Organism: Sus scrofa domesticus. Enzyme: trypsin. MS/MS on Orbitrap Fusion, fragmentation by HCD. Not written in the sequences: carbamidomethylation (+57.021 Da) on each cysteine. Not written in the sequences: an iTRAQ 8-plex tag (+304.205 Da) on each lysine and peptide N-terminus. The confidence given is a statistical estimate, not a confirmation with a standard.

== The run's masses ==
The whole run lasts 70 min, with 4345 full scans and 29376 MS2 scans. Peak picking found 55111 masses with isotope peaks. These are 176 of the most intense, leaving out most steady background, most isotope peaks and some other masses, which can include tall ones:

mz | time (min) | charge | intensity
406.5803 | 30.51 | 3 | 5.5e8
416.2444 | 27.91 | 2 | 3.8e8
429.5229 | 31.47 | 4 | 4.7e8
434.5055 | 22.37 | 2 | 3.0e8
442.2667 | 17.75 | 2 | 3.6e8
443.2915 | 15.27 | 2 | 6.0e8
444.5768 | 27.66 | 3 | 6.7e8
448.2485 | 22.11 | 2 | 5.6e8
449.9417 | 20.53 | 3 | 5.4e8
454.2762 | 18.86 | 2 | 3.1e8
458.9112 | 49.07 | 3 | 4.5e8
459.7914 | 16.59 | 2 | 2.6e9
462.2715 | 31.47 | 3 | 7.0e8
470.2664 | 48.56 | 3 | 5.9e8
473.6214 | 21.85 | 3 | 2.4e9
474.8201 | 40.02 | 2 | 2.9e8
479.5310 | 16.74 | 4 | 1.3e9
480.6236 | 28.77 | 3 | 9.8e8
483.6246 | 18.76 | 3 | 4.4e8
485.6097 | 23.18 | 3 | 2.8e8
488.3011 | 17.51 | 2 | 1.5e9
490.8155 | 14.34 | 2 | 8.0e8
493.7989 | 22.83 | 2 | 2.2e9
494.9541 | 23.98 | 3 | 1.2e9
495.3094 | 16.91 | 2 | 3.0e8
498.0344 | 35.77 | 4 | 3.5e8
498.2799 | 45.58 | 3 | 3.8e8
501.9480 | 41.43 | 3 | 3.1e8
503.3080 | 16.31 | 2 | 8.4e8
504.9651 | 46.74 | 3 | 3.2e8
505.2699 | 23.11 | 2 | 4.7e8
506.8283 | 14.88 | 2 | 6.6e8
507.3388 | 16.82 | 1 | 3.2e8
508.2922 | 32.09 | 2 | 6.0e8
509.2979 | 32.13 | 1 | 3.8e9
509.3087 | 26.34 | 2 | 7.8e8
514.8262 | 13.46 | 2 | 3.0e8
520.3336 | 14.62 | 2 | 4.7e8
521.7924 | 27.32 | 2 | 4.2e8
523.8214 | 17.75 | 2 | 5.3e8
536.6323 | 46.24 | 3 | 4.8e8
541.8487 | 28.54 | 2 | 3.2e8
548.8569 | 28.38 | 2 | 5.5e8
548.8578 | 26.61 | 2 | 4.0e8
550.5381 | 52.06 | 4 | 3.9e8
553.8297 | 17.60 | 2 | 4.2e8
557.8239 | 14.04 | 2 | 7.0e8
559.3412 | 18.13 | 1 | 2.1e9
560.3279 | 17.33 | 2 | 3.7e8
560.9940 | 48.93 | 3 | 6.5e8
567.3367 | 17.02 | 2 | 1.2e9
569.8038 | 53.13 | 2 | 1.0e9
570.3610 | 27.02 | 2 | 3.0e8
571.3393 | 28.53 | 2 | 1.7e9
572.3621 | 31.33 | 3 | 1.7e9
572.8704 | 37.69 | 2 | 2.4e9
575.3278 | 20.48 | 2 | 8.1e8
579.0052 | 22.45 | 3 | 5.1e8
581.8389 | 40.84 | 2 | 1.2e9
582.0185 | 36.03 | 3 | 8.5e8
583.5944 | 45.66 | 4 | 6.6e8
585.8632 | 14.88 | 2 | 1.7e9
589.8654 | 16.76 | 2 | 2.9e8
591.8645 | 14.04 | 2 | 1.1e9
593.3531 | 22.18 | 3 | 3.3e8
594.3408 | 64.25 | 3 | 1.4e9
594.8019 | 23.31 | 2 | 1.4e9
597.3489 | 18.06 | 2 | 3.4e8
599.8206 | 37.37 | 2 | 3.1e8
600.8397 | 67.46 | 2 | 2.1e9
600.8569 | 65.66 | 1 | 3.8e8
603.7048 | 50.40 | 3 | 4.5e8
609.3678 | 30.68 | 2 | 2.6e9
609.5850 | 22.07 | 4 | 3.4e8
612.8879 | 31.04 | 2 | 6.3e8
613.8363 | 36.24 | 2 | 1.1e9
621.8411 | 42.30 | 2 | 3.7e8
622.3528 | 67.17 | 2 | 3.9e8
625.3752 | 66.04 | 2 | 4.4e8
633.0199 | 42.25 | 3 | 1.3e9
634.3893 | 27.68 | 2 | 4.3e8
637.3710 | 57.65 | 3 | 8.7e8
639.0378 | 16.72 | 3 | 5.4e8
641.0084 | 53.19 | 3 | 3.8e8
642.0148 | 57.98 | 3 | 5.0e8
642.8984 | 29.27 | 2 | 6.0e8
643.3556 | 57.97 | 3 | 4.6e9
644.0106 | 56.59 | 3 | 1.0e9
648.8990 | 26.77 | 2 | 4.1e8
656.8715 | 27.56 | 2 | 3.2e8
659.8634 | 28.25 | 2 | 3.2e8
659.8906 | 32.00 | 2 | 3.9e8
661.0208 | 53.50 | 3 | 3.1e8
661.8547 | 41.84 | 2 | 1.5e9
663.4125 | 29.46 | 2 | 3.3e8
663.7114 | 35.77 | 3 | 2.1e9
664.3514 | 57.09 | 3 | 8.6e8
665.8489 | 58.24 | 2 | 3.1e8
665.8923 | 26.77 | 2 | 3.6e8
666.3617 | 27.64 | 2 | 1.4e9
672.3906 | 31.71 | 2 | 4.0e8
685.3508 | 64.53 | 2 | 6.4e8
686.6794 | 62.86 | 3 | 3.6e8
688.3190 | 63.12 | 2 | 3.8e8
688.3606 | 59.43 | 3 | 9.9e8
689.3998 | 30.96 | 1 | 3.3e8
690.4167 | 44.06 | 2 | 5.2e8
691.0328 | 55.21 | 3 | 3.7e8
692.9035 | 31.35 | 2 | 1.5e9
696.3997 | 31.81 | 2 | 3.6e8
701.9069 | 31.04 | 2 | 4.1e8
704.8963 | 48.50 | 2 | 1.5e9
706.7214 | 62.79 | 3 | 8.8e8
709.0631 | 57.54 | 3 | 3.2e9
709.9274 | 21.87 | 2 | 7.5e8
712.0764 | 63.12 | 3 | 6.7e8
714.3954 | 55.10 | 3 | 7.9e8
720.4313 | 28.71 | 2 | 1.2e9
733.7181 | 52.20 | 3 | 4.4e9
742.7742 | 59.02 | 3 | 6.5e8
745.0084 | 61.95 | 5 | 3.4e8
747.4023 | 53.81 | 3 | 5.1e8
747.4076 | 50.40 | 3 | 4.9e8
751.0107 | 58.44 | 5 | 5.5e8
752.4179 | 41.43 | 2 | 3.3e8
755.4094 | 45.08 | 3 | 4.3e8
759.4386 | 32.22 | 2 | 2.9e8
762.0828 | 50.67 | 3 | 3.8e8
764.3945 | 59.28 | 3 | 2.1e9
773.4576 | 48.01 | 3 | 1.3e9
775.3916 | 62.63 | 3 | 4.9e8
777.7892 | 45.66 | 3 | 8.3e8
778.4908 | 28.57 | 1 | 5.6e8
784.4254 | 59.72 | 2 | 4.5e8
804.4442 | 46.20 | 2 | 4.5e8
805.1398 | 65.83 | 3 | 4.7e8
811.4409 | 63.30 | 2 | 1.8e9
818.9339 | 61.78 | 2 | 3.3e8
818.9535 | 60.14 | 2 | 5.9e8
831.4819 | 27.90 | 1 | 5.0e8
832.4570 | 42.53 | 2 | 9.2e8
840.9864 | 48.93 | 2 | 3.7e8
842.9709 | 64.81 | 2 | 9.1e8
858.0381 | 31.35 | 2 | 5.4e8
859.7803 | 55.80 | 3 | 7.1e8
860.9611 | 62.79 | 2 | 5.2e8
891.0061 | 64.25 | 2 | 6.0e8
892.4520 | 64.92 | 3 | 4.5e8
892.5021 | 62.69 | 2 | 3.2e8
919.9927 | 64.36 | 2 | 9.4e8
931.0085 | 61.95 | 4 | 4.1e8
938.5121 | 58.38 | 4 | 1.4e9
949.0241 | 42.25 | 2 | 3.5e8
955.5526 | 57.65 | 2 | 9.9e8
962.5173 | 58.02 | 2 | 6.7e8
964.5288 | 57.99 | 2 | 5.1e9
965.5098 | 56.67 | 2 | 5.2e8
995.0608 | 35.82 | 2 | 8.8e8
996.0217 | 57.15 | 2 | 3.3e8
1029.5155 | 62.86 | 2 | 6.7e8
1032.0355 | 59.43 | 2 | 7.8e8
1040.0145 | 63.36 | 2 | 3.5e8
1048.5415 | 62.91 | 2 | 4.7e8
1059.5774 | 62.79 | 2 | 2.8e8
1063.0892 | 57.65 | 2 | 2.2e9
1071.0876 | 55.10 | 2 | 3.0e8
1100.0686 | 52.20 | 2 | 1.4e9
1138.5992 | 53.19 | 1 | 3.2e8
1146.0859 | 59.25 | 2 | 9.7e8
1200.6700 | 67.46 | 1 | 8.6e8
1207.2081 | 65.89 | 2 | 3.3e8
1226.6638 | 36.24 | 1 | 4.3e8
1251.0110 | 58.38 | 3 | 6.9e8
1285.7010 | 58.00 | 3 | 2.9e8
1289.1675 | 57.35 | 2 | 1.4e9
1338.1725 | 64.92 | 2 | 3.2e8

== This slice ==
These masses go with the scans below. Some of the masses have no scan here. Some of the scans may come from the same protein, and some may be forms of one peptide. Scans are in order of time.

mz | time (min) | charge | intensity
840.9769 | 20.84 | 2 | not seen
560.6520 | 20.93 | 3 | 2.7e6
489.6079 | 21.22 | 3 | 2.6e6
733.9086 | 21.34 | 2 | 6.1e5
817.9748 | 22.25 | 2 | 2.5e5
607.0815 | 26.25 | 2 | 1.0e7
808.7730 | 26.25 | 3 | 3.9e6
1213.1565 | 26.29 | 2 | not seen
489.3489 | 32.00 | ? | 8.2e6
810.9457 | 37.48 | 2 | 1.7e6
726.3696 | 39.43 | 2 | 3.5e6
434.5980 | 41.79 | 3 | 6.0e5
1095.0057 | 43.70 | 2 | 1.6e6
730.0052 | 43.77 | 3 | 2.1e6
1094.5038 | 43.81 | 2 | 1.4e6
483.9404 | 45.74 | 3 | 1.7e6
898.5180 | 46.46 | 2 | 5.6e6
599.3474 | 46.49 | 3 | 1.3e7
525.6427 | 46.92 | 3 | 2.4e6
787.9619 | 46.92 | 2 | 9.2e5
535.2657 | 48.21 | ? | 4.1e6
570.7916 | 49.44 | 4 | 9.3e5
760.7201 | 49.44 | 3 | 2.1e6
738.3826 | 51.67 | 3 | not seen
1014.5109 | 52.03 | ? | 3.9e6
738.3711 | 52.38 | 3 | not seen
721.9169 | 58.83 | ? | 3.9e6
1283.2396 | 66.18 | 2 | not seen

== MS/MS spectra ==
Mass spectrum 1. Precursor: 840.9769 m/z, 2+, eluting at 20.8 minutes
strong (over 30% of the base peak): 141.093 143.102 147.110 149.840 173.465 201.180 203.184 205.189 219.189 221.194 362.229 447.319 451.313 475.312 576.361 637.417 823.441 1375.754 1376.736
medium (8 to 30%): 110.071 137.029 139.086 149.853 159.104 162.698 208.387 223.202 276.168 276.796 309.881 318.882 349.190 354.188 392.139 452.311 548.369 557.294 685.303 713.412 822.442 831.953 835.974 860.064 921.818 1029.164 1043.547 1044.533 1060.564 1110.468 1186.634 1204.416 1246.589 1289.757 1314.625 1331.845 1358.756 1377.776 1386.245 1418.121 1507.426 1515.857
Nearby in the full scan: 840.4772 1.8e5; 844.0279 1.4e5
Interpreted peaks: y1 +K at 451.31; y3 +SV at 637.42; b1 +G at 362.23; b2 +L at 475.31; b3 +T at 576.36; b4 +H at 713.41; b7 +TND at 1043.55; a2 at 447.32; a3 at 548.37; p-NH3^2 at 831.95; immonium H at 110.07
ID: GLTHTNDSVK selected as M+1
Match probability: 98%
Other contenders: nothing close
Protein: 26S proteasome non-ATPase regulatory subunit 5 (PSMD5, A0A4X1UT36)

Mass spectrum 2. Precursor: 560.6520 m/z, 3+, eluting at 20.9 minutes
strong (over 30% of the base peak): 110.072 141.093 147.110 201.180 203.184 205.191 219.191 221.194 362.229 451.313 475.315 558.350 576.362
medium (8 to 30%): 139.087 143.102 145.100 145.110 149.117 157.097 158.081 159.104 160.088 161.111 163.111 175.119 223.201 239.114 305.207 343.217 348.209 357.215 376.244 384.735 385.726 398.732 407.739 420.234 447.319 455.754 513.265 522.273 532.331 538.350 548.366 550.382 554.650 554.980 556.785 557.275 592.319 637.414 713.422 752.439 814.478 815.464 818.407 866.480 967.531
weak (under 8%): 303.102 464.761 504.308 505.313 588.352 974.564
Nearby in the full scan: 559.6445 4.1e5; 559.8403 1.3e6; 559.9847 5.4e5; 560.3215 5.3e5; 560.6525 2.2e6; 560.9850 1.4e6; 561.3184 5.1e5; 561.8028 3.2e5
Interpreted peaks: y1 +K at 451.31; y2 +V at 550.38; y3 +S at 637.41; y4 +D at 752.44; y5 +N at 866.48; y6 +T at 967.53; b1 +G at 362.23; b2 +L at 475.32; b3 +T at 576.36; b4 +H at 713.42; b4^2 at 357.22; b5 +T at 814.48; b5^2 at 407.74; b6^2 +N at 464.76; b7^2 +D at 522.27; b3-H2O at 558.35; b4-H2O^2 at 348.21; b5-H2O^2 at 398.73; b6-H2O^2 at 455.75; b7-H2O^2 at 513.27; b8-H2O^2 at 556.79; b8-NH3^2 at 557.28; a2 at 447.32; a3 at 548.37; p-H2O^3 at 554.65; p-NH3^3 at 554.98; internal TH at 239.11; immonium H at 110.07
ID: GLTHTNDSVK
Match probability: 99%
Other contenders: nothing close
Protein: 26S proteasome non-ATPase regulatory subunit 5 (PSMD5, A0A4X1UT36)

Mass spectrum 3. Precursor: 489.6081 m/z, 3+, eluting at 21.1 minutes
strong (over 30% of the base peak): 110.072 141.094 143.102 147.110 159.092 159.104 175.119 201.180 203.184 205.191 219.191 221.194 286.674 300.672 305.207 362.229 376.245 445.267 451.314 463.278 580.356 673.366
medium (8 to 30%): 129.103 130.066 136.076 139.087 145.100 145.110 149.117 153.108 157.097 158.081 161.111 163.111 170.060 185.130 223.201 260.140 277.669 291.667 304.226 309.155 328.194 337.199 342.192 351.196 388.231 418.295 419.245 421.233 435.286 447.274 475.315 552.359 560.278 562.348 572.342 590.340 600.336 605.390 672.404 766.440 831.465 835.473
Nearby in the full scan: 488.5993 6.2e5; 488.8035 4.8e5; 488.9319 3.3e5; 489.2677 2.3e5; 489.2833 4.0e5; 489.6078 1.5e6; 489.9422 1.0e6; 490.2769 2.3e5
Interpreted peaks: y1 +K at 451.31; y2 +E at 580.36; y3 +W at 766.44; b1 +G at 362.23; b2 +T at 463.28; b3 +H at 600.34; b3^2 at 300.67; b4^2 +T at 351.20; y2-H2O at 562.35; b2-H2O at 445.27; b3-H2O^2 at 291.67; b4-H2O^2 at 342.19; a2 at 435.29; a3 at 572.34; immonium H at 110.07; immonium W at 159.09; cleaved tag at 305.21
ID: GTHTWEK
Match probability: 99%
Other contenders: nothing close
Protein: Ubiquinone biosynthesis O-methyltransferase, mitochondrial (COQ3, A0A8D1H6H0)

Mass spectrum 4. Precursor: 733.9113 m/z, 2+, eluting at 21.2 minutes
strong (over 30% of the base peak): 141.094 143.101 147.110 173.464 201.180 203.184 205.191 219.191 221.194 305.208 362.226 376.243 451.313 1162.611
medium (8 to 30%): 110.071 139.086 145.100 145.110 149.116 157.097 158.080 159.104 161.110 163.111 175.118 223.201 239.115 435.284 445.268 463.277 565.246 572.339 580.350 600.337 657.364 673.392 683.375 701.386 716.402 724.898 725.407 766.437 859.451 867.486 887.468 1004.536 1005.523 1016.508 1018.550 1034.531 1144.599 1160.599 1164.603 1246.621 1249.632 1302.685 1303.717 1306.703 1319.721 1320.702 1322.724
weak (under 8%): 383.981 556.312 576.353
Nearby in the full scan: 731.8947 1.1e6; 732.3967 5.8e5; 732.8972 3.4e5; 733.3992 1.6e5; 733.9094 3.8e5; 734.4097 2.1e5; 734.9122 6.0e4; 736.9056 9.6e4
Same neutral mass as scan 3, in a different charge state and at about the same time. Shared peaks include that scan's b1, b2, b3, y1, y2 and y3.
Interpreted peaks: y1 +K at 451.31; y2 +E at 580.35; y3 +W at 766.44; y4 +T at 867.49; y5 +H at 1004.54; b1 +G at 362.23; b2 +T at 463.28; b3 +H at 600.34; b4 +T at 701.39; b5 +W at 887.47; b6 +E at 1016.51; b2-H2O at 445.27; b4-H2O at 683.38; a2 at 435.28; a3 at 572.34; a4 at 673.39; p-H2O^2 at 724.90; p-NH3^2 at 725.41; immonium H at 110.07
ID: GTHTWEK
Match probability: 99%
Other contenders: nothing close
Protein: Ubiquinone biosynthesis O-methyltransferase, mitochondrial (COQ3, A0A8D1H6H0)

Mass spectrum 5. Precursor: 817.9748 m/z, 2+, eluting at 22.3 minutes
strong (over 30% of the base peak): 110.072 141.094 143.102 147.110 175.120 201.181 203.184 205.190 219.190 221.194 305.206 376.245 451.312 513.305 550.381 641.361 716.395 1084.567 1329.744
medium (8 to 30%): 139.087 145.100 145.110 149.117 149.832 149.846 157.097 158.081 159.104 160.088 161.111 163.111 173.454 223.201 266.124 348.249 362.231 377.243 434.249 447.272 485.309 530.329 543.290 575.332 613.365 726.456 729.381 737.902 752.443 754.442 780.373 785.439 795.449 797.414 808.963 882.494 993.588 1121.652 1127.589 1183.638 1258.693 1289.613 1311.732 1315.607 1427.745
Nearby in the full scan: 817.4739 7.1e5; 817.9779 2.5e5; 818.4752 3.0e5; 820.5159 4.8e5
Interpreted peaks: y1 +K at 451.31; y2 +V at 550.38; y4 +SD at 752.44; y6 +LQ at 993.59; y7 +Q at 1121.65; y8 +H at 1258.69; b1 +A at 376.25; b2 +H at 513.31; b3 +Q at 641.36; b4 +L at 754.44; b5 +Q at 882.49; b7 +SD at 1084.57; b8 +V at 1183.64; a1 at 348.25; a2 at 485.31; a3 at 613.37; p-NH3^2 at 808.96; immonium H at 110.07
ID: AHQLQSDVK selected as M+1
Match probability: 99%
Other contenders: nothing close
Protein: Nebulin-related-anchoring protein (NRAP, A0A8D1FTZ5)

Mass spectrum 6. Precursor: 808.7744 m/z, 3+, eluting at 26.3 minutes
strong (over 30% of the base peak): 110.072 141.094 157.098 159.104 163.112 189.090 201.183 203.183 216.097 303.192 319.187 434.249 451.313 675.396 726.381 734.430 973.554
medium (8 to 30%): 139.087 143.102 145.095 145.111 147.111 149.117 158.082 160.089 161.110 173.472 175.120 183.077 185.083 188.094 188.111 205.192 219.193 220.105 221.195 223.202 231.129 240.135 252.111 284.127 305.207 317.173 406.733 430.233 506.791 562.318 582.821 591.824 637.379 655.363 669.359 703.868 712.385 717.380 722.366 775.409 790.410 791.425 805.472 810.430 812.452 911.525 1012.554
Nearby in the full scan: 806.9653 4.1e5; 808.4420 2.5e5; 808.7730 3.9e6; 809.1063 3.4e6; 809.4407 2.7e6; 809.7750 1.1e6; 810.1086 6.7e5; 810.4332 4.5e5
Interpreted peaks: y1 +K at 451.31; y3 +GE at 637.38; y4 +P at 734.43; y5 +A at 805.47; y7 +PA at 973.55; b1 +E at 434.25; b3 +AG at 562.32; b4 +L at 675.40; b5 +H at 812.45; b5^2 at 406.73; b6 +V at 911.53; b7 +T at 1012.55; b7^2 at 506.79; b10^2 +TSH at 669.36; b11^2 +N at 726.38; b13^2 +PA at 810.43; b9-H2O^2 at 591.82; b11-H2O^2 at 717.38; internal PAA at 240.14; immonium H at 110.07
ID: EAGLHVTTSHNPAAPGEK
Match probability: 99%
Other contenders: nothing close
Protein: D-3-phosphoglycerate dehydrogenase (A0A480QBN0)

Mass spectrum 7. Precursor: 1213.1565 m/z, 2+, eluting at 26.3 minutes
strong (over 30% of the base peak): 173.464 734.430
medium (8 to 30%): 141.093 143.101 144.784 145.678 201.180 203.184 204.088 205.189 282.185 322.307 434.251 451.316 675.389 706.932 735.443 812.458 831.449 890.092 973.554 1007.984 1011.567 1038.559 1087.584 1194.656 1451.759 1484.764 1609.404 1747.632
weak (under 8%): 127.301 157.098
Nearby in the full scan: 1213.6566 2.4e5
Interpreted peaks: y1 +K at 451.32; y4 +PGE at 734.43; y7 +PAA at 973.55; y8 +N at 1087.58; b1 +E at 434.25; b4 +AGL at 675.39; b5 +H at 812.46; b11 at 1451.76
ID: EAGLHVTTSHNPAAPGEK selected as M+1
Match probability: 90%
Other contenders: nothing close
Protein: D-3-phosphoglycerate dehydrogenase (A0A480QBN0)

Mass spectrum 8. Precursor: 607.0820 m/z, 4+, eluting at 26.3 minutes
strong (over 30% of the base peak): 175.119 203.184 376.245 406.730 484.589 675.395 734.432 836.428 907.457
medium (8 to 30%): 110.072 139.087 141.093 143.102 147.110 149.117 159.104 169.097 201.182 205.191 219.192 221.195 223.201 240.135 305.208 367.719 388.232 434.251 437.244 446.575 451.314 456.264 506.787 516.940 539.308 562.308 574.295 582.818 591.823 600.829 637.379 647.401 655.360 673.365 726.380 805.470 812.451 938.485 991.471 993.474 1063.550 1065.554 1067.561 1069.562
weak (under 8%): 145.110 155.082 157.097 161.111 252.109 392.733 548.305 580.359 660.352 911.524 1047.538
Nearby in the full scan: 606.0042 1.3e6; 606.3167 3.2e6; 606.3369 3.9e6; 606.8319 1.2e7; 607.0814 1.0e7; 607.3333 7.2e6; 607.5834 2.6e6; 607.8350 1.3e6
Interpreted peaks: y1 +K at 451.31; y2 +E at 580.36; y3 +G at 637.38; y4 +P at 734.43; y4^2 at 367.72; y5 +A at 805.47; b1 +E at 434.25; b3 +AG at 562.31; b4 +L at 675.40; b5 +H at 812.45; b5^2 at 406.73; b6 +V at 911.52; b6^2 at 456.26; b7^2 +T at 506.79; b9^2 +TS at 600.83; b10^3 +H at 446.58; b11^2 +N at 726.38; b11^3 at 484.59; b12^3 +P at 516.94; b8-H2O^2 at 548.31; b9-H2O^2 at 591.82; b10-H2O^2 at 660.35; a4 at 647.40; internal PAA at 240.14; immonium H at 110.07
ID: EAGLHVTTSHNPAAPGEK selected as M+1
Match probability: 99%
Other contenders: nothing close
Protein: D-3-phosphoglycerate dehydrogenase (A0A480QBN0)

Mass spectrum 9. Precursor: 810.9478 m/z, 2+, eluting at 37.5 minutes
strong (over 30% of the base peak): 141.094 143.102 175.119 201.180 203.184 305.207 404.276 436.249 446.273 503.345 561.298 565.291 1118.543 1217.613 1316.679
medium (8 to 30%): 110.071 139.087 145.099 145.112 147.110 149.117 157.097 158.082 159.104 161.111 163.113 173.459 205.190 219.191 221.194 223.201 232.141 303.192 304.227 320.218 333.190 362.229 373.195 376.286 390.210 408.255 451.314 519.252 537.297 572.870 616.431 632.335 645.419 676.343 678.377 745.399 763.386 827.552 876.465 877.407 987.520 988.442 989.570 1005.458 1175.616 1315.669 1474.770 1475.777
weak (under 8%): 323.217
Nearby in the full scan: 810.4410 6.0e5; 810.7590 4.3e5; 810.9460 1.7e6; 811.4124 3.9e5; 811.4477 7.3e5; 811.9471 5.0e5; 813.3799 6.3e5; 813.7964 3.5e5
Interpreted peaks: y1 +R at 175.12; y3 +AS at 333.19; y4 +I at 446.27; y5 +D at 561.30; y8 +SND at 877.41; y9 +Q at 1005.46; y10 +I at 1118.54; y11 +V at 1217.61; b1 +V at 404.28; b2 +V at 503.35; b3 +I at 616.43; b8 at 1175.62; y9-NH3 at 988.44; a1 at 376.29
ID: VVIQSNDDIASR
Match probability: 99%
Other contenders: nothing close
Protein: ubiquitinyl hydrolase 1 (USP9X, A0A0B8RS61)

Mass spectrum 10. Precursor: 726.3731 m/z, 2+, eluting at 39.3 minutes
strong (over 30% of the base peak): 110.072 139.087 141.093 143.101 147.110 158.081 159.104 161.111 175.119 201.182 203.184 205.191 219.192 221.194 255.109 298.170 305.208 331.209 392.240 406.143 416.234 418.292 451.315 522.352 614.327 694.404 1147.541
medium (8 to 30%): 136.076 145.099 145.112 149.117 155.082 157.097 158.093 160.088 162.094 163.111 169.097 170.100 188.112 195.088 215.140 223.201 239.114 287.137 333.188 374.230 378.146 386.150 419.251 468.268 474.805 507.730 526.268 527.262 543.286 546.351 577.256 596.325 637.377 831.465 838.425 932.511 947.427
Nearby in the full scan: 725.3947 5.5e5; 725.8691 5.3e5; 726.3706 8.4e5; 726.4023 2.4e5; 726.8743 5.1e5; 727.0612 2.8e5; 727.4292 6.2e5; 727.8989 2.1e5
Interpreted peaks: y1 +R at 175.12; y3 +GV at 331.21; y5 +PN(deam) at 543.29; y6 +A at 614.33; y9 +SMD at 947.43; b5 at 838.43; y1-NH3 at 158.09; y5-NH3 at 526.27
ID: SLSMDAPN(deam)GVR
Match probability: 98%
Other contenders: nothing close
Protein: Gamma-sarcoglycan (A0A480QXF8)

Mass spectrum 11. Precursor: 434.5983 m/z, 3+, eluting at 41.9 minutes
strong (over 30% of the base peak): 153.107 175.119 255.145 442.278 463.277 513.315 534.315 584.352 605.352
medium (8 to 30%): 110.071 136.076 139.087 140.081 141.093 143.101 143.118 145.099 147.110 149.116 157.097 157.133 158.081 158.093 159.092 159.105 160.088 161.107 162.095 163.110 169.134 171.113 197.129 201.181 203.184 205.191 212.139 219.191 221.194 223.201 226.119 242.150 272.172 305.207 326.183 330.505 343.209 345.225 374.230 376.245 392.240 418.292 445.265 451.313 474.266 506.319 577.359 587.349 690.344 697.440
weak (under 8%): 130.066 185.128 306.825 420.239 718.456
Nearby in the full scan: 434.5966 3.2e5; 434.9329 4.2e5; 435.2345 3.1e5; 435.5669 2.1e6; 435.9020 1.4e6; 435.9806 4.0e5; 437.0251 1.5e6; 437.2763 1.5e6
Interpreted peaks: y1 +R at 175.12; y2 +P at 272.17; y3 +A at 343.21; y4 +V at 442.28; y5 +A at 513.32; y6 +A at 584.35; y7 +L at 697.44; b1 +S at 392.24; b2 +A at 463.28; b3 +A at 534.32; b4 +A at 605.35; y1-NH3 at 158.09; y2-NH3 at 255.15; y3-NH3 at 326.18; b4-H2O at 587.35; a3 at 506.32; a4 at 577.36; internal AV-CO at 143.12; internal AL-CO at 157.13; internal AV at 171.11; internal AL at 185.13; internal AAV at 242.15
ID: SAAALAAVAPR
Match probability: 99%
Other contenders: nothing close
Protein: Glutathione peroxidase 1 (GPX1, Q8MJ14)

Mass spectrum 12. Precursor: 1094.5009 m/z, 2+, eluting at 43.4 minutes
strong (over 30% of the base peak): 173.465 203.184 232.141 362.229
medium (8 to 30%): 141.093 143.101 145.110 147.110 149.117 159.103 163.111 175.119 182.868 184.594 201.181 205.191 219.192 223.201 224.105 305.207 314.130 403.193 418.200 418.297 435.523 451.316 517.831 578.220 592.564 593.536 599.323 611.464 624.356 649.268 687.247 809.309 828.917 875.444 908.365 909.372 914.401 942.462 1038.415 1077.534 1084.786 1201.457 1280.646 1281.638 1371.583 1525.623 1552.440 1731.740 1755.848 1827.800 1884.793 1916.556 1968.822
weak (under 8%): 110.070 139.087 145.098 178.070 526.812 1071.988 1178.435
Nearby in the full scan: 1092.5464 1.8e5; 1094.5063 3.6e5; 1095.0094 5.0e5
Interpreted peaks: y1 +R at 175.12; y2 +G at 232.14; y4 +AD at 418.20; y5 +C at 578.22; y6 +A at 649.27; y7 +C at 809.31; y8 +V at 908.37; b1 +G at 362.23; b7 at 875.44; b10 +LYE at 1280.65; y8+i at 909.37
ID: GPGSSQGLYEVCACADGR
Match probability: 90%
Other contenders: nothing close
Protein: Gamma-sarcoglycan (A0A480QXF8)

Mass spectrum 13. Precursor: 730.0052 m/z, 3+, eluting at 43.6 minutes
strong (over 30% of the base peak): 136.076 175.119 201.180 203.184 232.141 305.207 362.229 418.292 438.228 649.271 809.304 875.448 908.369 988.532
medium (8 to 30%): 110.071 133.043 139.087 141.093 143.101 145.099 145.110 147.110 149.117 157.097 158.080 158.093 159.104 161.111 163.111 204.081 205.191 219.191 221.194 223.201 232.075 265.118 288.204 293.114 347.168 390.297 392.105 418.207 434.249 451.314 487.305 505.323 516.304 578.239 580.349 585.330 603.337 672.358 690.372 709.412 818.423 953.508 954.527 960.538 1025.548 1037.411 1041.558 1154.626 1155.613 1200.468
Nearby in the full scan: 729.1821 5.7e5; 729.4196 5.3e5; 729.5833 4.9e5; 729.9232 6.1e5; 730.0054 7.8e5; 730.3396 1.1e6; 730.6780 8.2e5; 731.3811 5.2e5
Same neutral mass as scan 12, at another charge and at about the same time. Shared peaks include scan 12's b1, b7, y1, y2, y4, y6, y7 and y8.
Interpreted peaks: y1 +R at 175.12; y2 +G at 232.14; y3 +D at 347.17; y4 +A at 418.21; y5 +C at 578.24; y6 +A at 649.27; y7 +C at 809.30; y8 +V at 908.37; y9 +E at 1037.41; y10 +Y at 1200.47; b1 +G at 362.23; b3 +PG at 516.30; b4 +S at 603.34; b5 +S at 690.37; b6 +Q at 818.42; b7 +G at 875.45; b8 +L at 988.53; y1-NH3 at 158.09; b4-H2O at 585.33; b5-H2O at 672.36; a8 at 960.54; internal CA-CO at 204.08; internal CA at 232.08; internal YE-CO at 265.12; internal YE at 293.11; internal CAC at 392.11; immonium C(cam) at 133.04; immonium Y at 136.08
ID: GPGSSQGLYEVCACADGR
Match probability: 99%
Other contenders: nothing close
Protein: Gamma-sarcoglycan (A0A480QXF8)

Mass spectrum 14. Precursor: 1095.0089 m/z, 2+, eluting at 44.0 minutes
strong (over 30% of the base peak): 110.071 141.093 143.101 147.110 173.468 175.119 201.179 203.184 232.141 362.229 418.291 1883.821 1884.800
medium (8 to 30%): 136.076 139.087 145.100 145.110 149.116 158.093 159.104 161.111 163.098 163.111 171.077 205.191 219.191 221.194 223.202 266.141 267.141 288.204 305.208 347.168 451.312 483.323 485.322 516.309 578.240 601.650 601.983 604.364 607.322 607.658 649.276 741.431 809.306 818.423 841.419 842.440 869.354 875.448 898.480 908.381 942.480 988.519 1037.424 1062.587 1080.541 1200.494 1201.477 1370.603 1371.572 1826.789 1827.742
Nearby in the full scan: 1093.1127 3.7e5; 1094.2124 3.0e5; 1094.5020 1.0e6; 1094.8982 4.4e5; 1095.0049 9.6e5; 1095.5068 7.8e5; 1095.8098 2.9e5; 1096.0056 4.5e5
Interpreted peaks: y1 +R at 175.12; y2 +G at 232.14; y3 +D at 347.17; y5 +CA at 578.24; y6 +A at 649.28; y7 +C at 809.31; y8 +V at 908.38; y9 +E at 1037.42; y10 +Y at 1200.49; y12 +GL at 1370.60; y17 at 1826.79; b1 +G at 362.23; b3 +PG at 516.31; b6 +SSQ at 818.42; b7 +G at 875.45; b8 +L at 988.52; y1-NH3 at 158.09; immonium Y at 136.08
ID: GPGSSQGLYEVCACADGR selected as M+1
Match probability: 99%
Other contenders: nothing close
Protein: Gamma-sarcoglycan (A0A480QXF8)

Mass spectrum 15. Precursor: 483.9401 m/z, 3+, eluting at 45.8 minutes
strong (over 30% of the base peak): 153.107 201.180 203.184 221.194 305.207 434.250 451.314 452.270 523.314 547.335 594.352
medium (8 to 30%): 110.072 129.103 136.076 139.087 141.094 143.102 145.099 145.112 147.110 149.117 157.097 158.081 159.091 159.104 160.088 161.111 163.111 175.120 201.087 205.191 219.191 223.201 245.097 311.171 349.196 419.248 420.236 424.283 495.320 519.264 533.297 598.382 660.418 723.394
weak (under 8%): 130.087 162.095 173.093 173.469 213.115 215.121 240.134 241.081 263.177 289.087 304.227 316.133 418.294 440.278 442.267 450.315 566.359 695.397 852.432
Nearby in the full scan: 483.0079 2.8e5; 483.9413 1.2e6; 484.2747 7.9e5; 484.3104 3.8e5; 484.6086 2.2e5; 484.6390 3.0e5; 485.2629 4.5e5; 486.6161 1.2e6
Interpreted peaks: y1 +K at 451.31; y2 +F at 598.38; b2 +FA at 523.31; b3 +A at 594.35; b4 +E at 723.39; b5 +E at 852.43; a1 at 424.28; a2 at 495.32; a3 at 566.36; a4 at 695.40
ID: FAAEEFK
Match probability: 80%
Other contenders: other (20%)
Protein: Ubiquitin-fold modifier 1 (UFM1, A0A8D1H203), if the peptide is right

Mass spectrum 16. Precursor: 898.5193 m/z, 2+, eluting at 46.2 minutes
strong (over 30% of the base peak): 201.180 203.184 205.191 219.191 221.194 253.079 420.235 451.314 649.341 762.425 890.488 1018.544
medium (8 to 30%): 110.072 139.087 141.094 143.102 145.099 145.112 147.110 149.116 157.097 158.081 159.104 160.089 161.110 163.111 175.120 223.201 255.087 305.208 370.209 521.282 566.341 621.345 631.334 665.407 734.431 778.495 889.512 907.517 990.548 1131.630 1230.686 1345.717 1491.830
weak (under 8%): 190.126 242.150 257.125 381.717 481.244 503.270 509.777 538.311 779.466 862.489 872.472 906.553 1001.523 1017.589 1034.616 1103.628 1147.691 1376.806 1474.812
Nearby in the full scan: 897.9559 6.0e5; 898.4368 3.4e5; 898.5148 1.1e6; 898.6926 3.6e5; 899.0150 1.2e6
Interpreted peaks: y1 +K at 451.31; y2 +D at 566.34; y3 +V at 665.41; y4 +I at 778.50; y5 +Q at 906.55; y6 +Q at 1034.62; y7 +L at 1147.69; y9 +TQ at 1376.81; b1 +D at 420.24; b2 +T at 521.28; b3 +Q at 649.34; b4 +L at 762.43; b5 +Q at 890.49; b6 +Q at 1018.54; b7 +I at 1131.63; b8 +V at 1230.69; b9 +D at 1345.72; y6-NH3 at 1017.59; b2-H2O at 503.27; b3-H2O at 631.33; b5-H2O at 872.47; b6-NH3 at 1001.52; a3 at 621.35; a4 at 734.43; a5 at 862.49; a6 at 990.55; a7 at 1103.63; p-H2O^2 at 889.51; internal QL at 242.15; internal QQ at 257.13; internal QLQ at 370.21; cleaved tag at 305.21
ID: DTQLQQIVDK
Match probability: 99%
Other contenders: nothing close
Protein: Protein phosphatase 3 regulatory subunit B, alpha (PPP3R1, A0A4X1WA13)

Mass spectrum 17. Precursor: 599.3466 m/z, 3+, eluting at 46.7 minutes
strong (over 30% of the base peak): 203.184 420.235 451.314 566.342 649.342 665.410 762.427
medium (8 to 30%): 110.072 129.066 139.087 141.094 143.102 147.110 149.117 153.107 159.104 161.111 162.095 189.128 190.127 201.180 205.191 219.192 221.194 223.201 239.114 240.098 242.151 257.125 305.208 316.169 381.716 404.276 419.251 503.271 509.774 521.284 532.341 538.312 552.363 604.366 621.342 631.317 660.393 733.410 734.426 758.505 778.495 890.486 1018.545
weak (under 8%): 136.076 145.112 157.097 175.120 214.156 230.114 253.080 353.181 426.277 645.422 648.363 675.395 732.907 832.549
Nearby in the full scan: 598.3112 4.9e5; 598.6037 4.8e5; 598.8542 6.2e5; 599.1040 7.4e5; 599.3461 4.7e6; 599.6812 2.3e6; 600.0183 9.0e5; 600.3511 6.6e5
The same neutral mass as scan 16, in a different charge state and at about the same time. The peaks in common include scan 16's b3, b4, b5, b6, y1, y2, y3 and y4.
Interpreted peaks: y1 +K at 451.31; y2 +D at 566.34; y3 +V at 665.41; y4 +I at 778.50; b1 +D at 420.24; b2 +T at 521.28; b3 +Q at 649.34; b4 +L at 762.43; b5 +Q at 890.49; b6 +Q at 1018.55; b2-H2O at 503.27; a3 at 621.34; a4 at 734.43; internal QL-CO at 214.16; internal TQ at 230.11; internal QL at 242.15; internal QQ at 257.13
ID: DTQLQQIVDK
Match probability: 99%
Other contenders: nothing close
Protein: Protein phosphatase 3 regulatory subunit B, alpha (PPP3R1, A0A4X1WA13)

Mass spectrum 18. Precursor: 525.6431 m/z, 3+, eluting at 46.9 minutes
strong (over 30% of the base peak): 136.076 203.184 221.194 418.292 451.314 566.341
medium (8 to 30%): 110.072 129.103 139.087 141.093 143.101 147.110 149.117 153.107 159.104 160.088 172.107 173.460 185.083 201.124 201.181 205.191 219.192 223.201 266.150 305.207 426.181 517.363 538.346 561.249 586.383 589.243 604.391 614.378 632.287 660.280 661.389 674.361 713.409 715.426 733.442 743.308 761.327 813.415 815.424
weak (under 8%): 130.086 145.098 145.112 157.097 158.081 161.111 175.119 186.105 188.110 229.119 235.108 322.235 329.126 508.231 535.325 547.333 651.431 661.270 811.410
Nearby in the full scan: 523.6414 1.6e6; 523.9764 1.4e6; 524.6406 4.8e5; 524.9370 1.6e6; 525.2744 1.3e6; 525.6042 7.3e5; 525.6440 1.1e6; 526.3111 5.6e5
Interpreted peaks: y1 +K at 451.31; y2 +Y at 614.38; b1 +L at 418.29; b2 +V at 517.36; b3 +S at 604.39; b4 +E at 733.44; b3-H2O at 586.38; b4-H2O at 715.43; immonium Y at 136.08
ID: LVSEVEYK
Match probability: 99%
Other contenders: nothing close
Protein: Nebulin-related-anchoring protein (NRAP, A0A8D1FTZ5)

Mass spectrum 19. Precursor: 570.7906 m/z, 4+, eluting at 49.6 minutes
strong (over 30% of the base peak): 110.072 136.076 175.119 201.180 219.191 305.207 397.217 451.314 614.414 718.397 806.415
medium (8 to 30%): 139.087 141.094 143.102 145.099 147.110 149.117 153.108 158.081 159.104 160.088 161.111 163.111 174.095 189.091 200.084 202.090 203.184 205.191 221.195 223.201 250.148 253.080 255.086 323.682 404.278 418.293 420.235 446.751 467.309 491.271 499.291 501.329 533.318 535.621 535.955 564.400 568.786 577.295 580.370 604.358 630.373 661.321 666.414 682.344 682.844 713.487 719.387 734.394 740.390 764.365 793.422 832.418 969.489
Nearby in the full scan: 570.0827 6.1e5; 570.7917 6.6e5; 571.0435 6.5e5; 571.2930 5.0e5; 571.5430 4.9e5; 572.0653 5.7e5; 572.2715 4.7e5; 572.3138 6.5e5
Interpreted peaks: y1 +K at 451.31; y3 +CE at 740.39; b2 +GH at 499.29; b2^2 at 250.15; b3^2 +F at 323.68; b4 +F at 793.42; b4^2 at 397.22; b5^2 +V at 446.75; b7^2 +ED at 568.79; immonium H at 110.07; immonium Y at 136.08
ID: GHFFVEDQIYCEK
Match probability: 99%
Other contenders: nothing close
Protein: PDZ and LIM domain 1 (PDLIM1, A0A8D1IC98)

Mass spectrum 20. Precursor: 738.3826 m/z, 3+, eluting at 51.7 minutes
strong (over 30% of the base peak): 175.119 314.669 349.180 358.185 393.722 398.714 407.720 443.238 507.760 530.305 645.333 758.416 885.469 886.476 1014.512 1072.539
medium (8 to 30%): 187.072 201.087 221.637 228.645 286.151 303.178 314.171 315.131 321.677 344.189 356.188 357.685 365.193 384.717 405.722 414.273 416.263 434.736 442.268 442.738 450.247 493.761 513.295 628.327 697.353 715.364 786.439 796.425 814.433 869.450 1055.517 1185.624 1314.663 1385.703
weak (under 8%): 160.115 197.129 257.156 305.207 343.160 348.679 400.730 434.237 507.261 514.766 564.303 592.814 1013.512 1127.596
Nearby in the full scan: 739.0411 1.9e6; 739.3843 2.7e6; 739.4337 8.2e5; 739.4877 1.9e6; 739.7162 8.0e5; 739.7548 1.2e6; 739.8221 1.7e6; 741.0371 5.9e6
Interpreted peaks: y1 +R at 175.12; y2 +Q at 303.18; y3 +I at 416.26; y5^2 +EP at 321.68; y7 +WW at 1014.51; y7^2 at 507.76; y8 +L at 1127.60; y8^2 at 564.30; b3 +GHE at 628.33; b3^2 at 314.67; b10 at 1385.70; y2-NH3 at 286.15; y6-H2O^2 at 405.72
ID: GHEGGIACLWWEPIQR
Match probability: 85%
Other contenders: other (15%)
Protein: WD repeat and FYVE domain containing 1 (WDFY1, A0A8D0XYP0)

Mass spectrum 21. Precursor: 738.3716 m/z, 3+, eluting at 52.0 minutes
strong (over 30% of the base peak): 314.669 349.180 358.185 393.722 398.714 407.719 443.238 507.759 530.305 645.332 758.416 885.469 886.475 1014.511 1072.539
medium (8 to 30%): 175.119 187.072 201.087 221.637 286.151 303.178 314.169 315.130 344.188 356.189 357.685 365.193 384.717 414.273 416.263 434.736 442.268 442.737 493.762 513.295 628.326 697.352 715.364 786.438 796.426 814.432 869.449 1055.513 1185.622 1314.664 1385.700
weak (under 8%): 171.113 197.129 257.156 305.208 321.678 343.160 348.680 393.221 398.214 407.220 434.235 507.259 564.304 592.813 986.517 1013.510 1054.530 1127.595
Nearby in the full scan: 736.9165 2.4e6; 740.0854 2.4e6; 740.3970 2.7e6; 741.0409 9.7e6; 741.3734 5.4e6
The same precursor as scan 20 and at about the same time. The peaks in common include scan 20's y1, y2, y3, y5^2, y7, y7^2, y8 and y8^2.
Interpreted peaks: y1 +R at 175.12; y2 +Q at 303.18; y3 +I at 416.26; y5^2 +EP at 321.68; y7 +WW at 1014.51; y7^2 at 507.76; y8 +L at 1127.60; y8^2 at 564.30; b3 +GHE at 628.33; b3^2 at 314.67; b10 at 1385.70; y2-NH3 at 286.15
ID: GHEGGIACLWWEPIQR
Match probability: 90%
Other contenders: nothing close
Protein: WD repeat and FYVE domain containing 1 (WDFY1, A0A8D0XYP0)

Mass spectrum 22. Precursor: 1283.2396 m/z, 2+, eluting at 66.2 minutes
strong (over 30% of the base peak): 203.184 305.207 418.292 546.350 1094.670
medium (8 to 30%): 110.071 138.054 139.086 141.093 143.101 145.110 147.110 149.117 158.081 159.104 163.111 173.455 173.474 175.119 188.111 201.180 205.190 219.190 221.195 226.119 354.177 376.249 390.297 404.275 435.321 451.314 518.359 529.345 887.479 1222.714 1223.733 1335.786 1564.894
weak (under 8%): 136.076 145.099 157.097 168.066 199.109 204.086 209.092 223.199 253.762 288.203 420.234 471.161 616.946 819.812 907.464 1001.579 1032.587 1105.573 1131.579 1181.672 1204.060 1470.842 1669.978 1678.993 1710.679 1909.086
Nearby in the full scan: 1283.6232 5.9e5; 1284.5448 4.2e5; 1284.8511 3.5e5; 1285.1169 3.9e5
Interpreted peaks: y1 +R at 175.12; y2 +L at 288.20; y4 +LQ at 529.35; y9 at 1094.67; y10 +Q at 1222.71; y11 +I at 1335.79; y13 +TQ at 1564.89; b1 +L at 418.29; b2 +Q at 546.35; b5 +PED at 887.48; a1 at 390.30; a2 at 518.36; internal QPQ at 354.18
ID: LQPEDITQIQPQQLVLQLR selected as M+1
Match probability: 98%
Other contenders: nothing close
Protein: Integrin beta (A0A8D1MTB3)

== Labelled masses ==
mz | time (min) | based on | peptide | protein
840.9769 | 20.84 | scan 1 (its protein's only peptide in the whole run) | GLTHTNDSVK selected as M+1 | PSMD5 (rests on one peptide)
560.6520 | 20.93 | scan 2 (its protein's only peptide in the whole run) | GLTHTNDSVK | PSMD5 (rests on one peptide)
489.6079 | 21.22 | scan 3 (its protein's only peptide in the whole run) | GTHTWEK | COQ3 (rests on one peptide)
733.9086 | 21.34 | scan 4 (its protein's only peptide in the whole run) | GTHTWEK | COQ3 (rests on one peptide)
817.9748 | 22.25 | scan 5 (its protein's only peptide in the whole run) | AHQLQSDVK selected as M+1 | NRAP (rests on one peptide)
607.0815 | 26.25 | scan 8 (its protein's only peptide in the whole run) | EAGLHVTTSHNPAAPGEK selected as M+1 | D-3-phosphoglycerate dehydrogenase (A0A480QBN0) (rests on one peptide)
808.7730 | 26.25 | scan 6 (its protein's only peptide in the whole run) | EAGLHVTTSHNPAAPGEK | D-3-phosphoglycerate dehydrogenase (A0A480QBN0) (rests on one peptide)
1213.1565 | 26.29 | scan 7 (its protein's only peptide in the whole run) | EAGLHVTTSHNPAAPGEK selected as M+1 | D-3-phosphoglycerate dehydrogenase (A0A480QBN0) (rests on one peptide)
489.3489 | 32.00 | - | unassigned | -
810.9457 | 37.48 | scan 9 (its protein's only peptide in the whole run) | VVIQSNDDIASR | USP9X (rests on one peptide)
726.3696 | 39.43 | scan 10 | SLSMDAPN(deam)GVR | Gamma-sarcoglycan (A0A480QXF8)
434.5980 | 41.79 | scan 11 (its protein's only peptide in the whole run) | SAAALAAVAPR | GPX1 (rests on one peptide)
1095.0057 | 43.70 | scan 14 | GPGSSQGLYEVCACADGR selected as M+1 | Gamma-sarcoglycan (A0A480QXF8)
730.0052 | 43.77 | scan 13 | GPGSSQGLYEVCACADGR | Gamma-sarcoglycan (A0A480QXF8)
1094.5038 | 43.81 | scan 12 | GPGSSQGLYEVCACADGR | Gamma-sarcoglycan (A0A480QXF8)
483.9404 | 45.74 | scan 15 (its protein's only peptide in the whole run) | FAAEEFK (uncertain) | UFM1, if the peptide is right (rests on one peptide)
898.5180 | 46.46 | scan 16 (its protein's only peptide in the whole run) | DTQLQQIVDK | PPP3R1 (rests on one peptide)
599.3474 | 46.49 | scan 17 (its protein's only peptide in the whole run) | DTQLQQIVDK | PPP3R1 (rests on one peptide)
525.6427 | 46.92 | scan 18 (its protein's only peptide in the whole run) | LVSEVEYK | NRAP (rests on one peptide)
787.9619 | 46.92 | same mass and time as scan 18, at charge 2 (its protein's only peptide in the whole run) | LVSEVEYK | NRAP (rests on one peptide)
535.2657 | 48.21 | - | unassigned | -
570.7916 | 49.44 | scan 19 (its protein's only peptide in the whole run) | GHFFVEDQIYCEK | PDLIM1 (rests on one peptide)
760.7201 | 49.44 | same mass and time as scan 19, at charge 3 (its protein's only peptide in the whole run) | GHFFVEDQIYCEK | PDLIM1 (rests on one peptide)
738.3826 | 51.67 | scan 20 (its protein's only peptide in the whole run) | GHEGGIACLWWEPIQR | WDFY1 (rests on one peptide)
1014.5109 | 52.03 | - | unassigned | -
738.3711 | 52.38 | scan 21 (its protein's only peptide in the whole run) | GHEGGIACLWWEPIQR | WDFY1 (rests on one peptide)
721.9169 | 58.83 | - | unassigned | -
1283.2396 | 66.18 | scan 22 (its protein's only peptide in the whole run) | LQPEDITQIQPQQLVLQLR selected as M+1 | Integrin beta (A0A8D1MTB3) (rests on one peptide)

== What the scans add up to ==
- Scans 5 and 18: 2 peptides of Nebulin-related-anchoring protein (NRAP, A0A8D1FTZ5). These scans cover residues 366-373 and 1645-1653 of its 1739 residues.
- Scans 10, 12, 13 and 14: 2 peptides of Gamma-sarcoglycan (A0A480QXF8). These scans cover residues 280-290 and 333-350 of its 370 residues.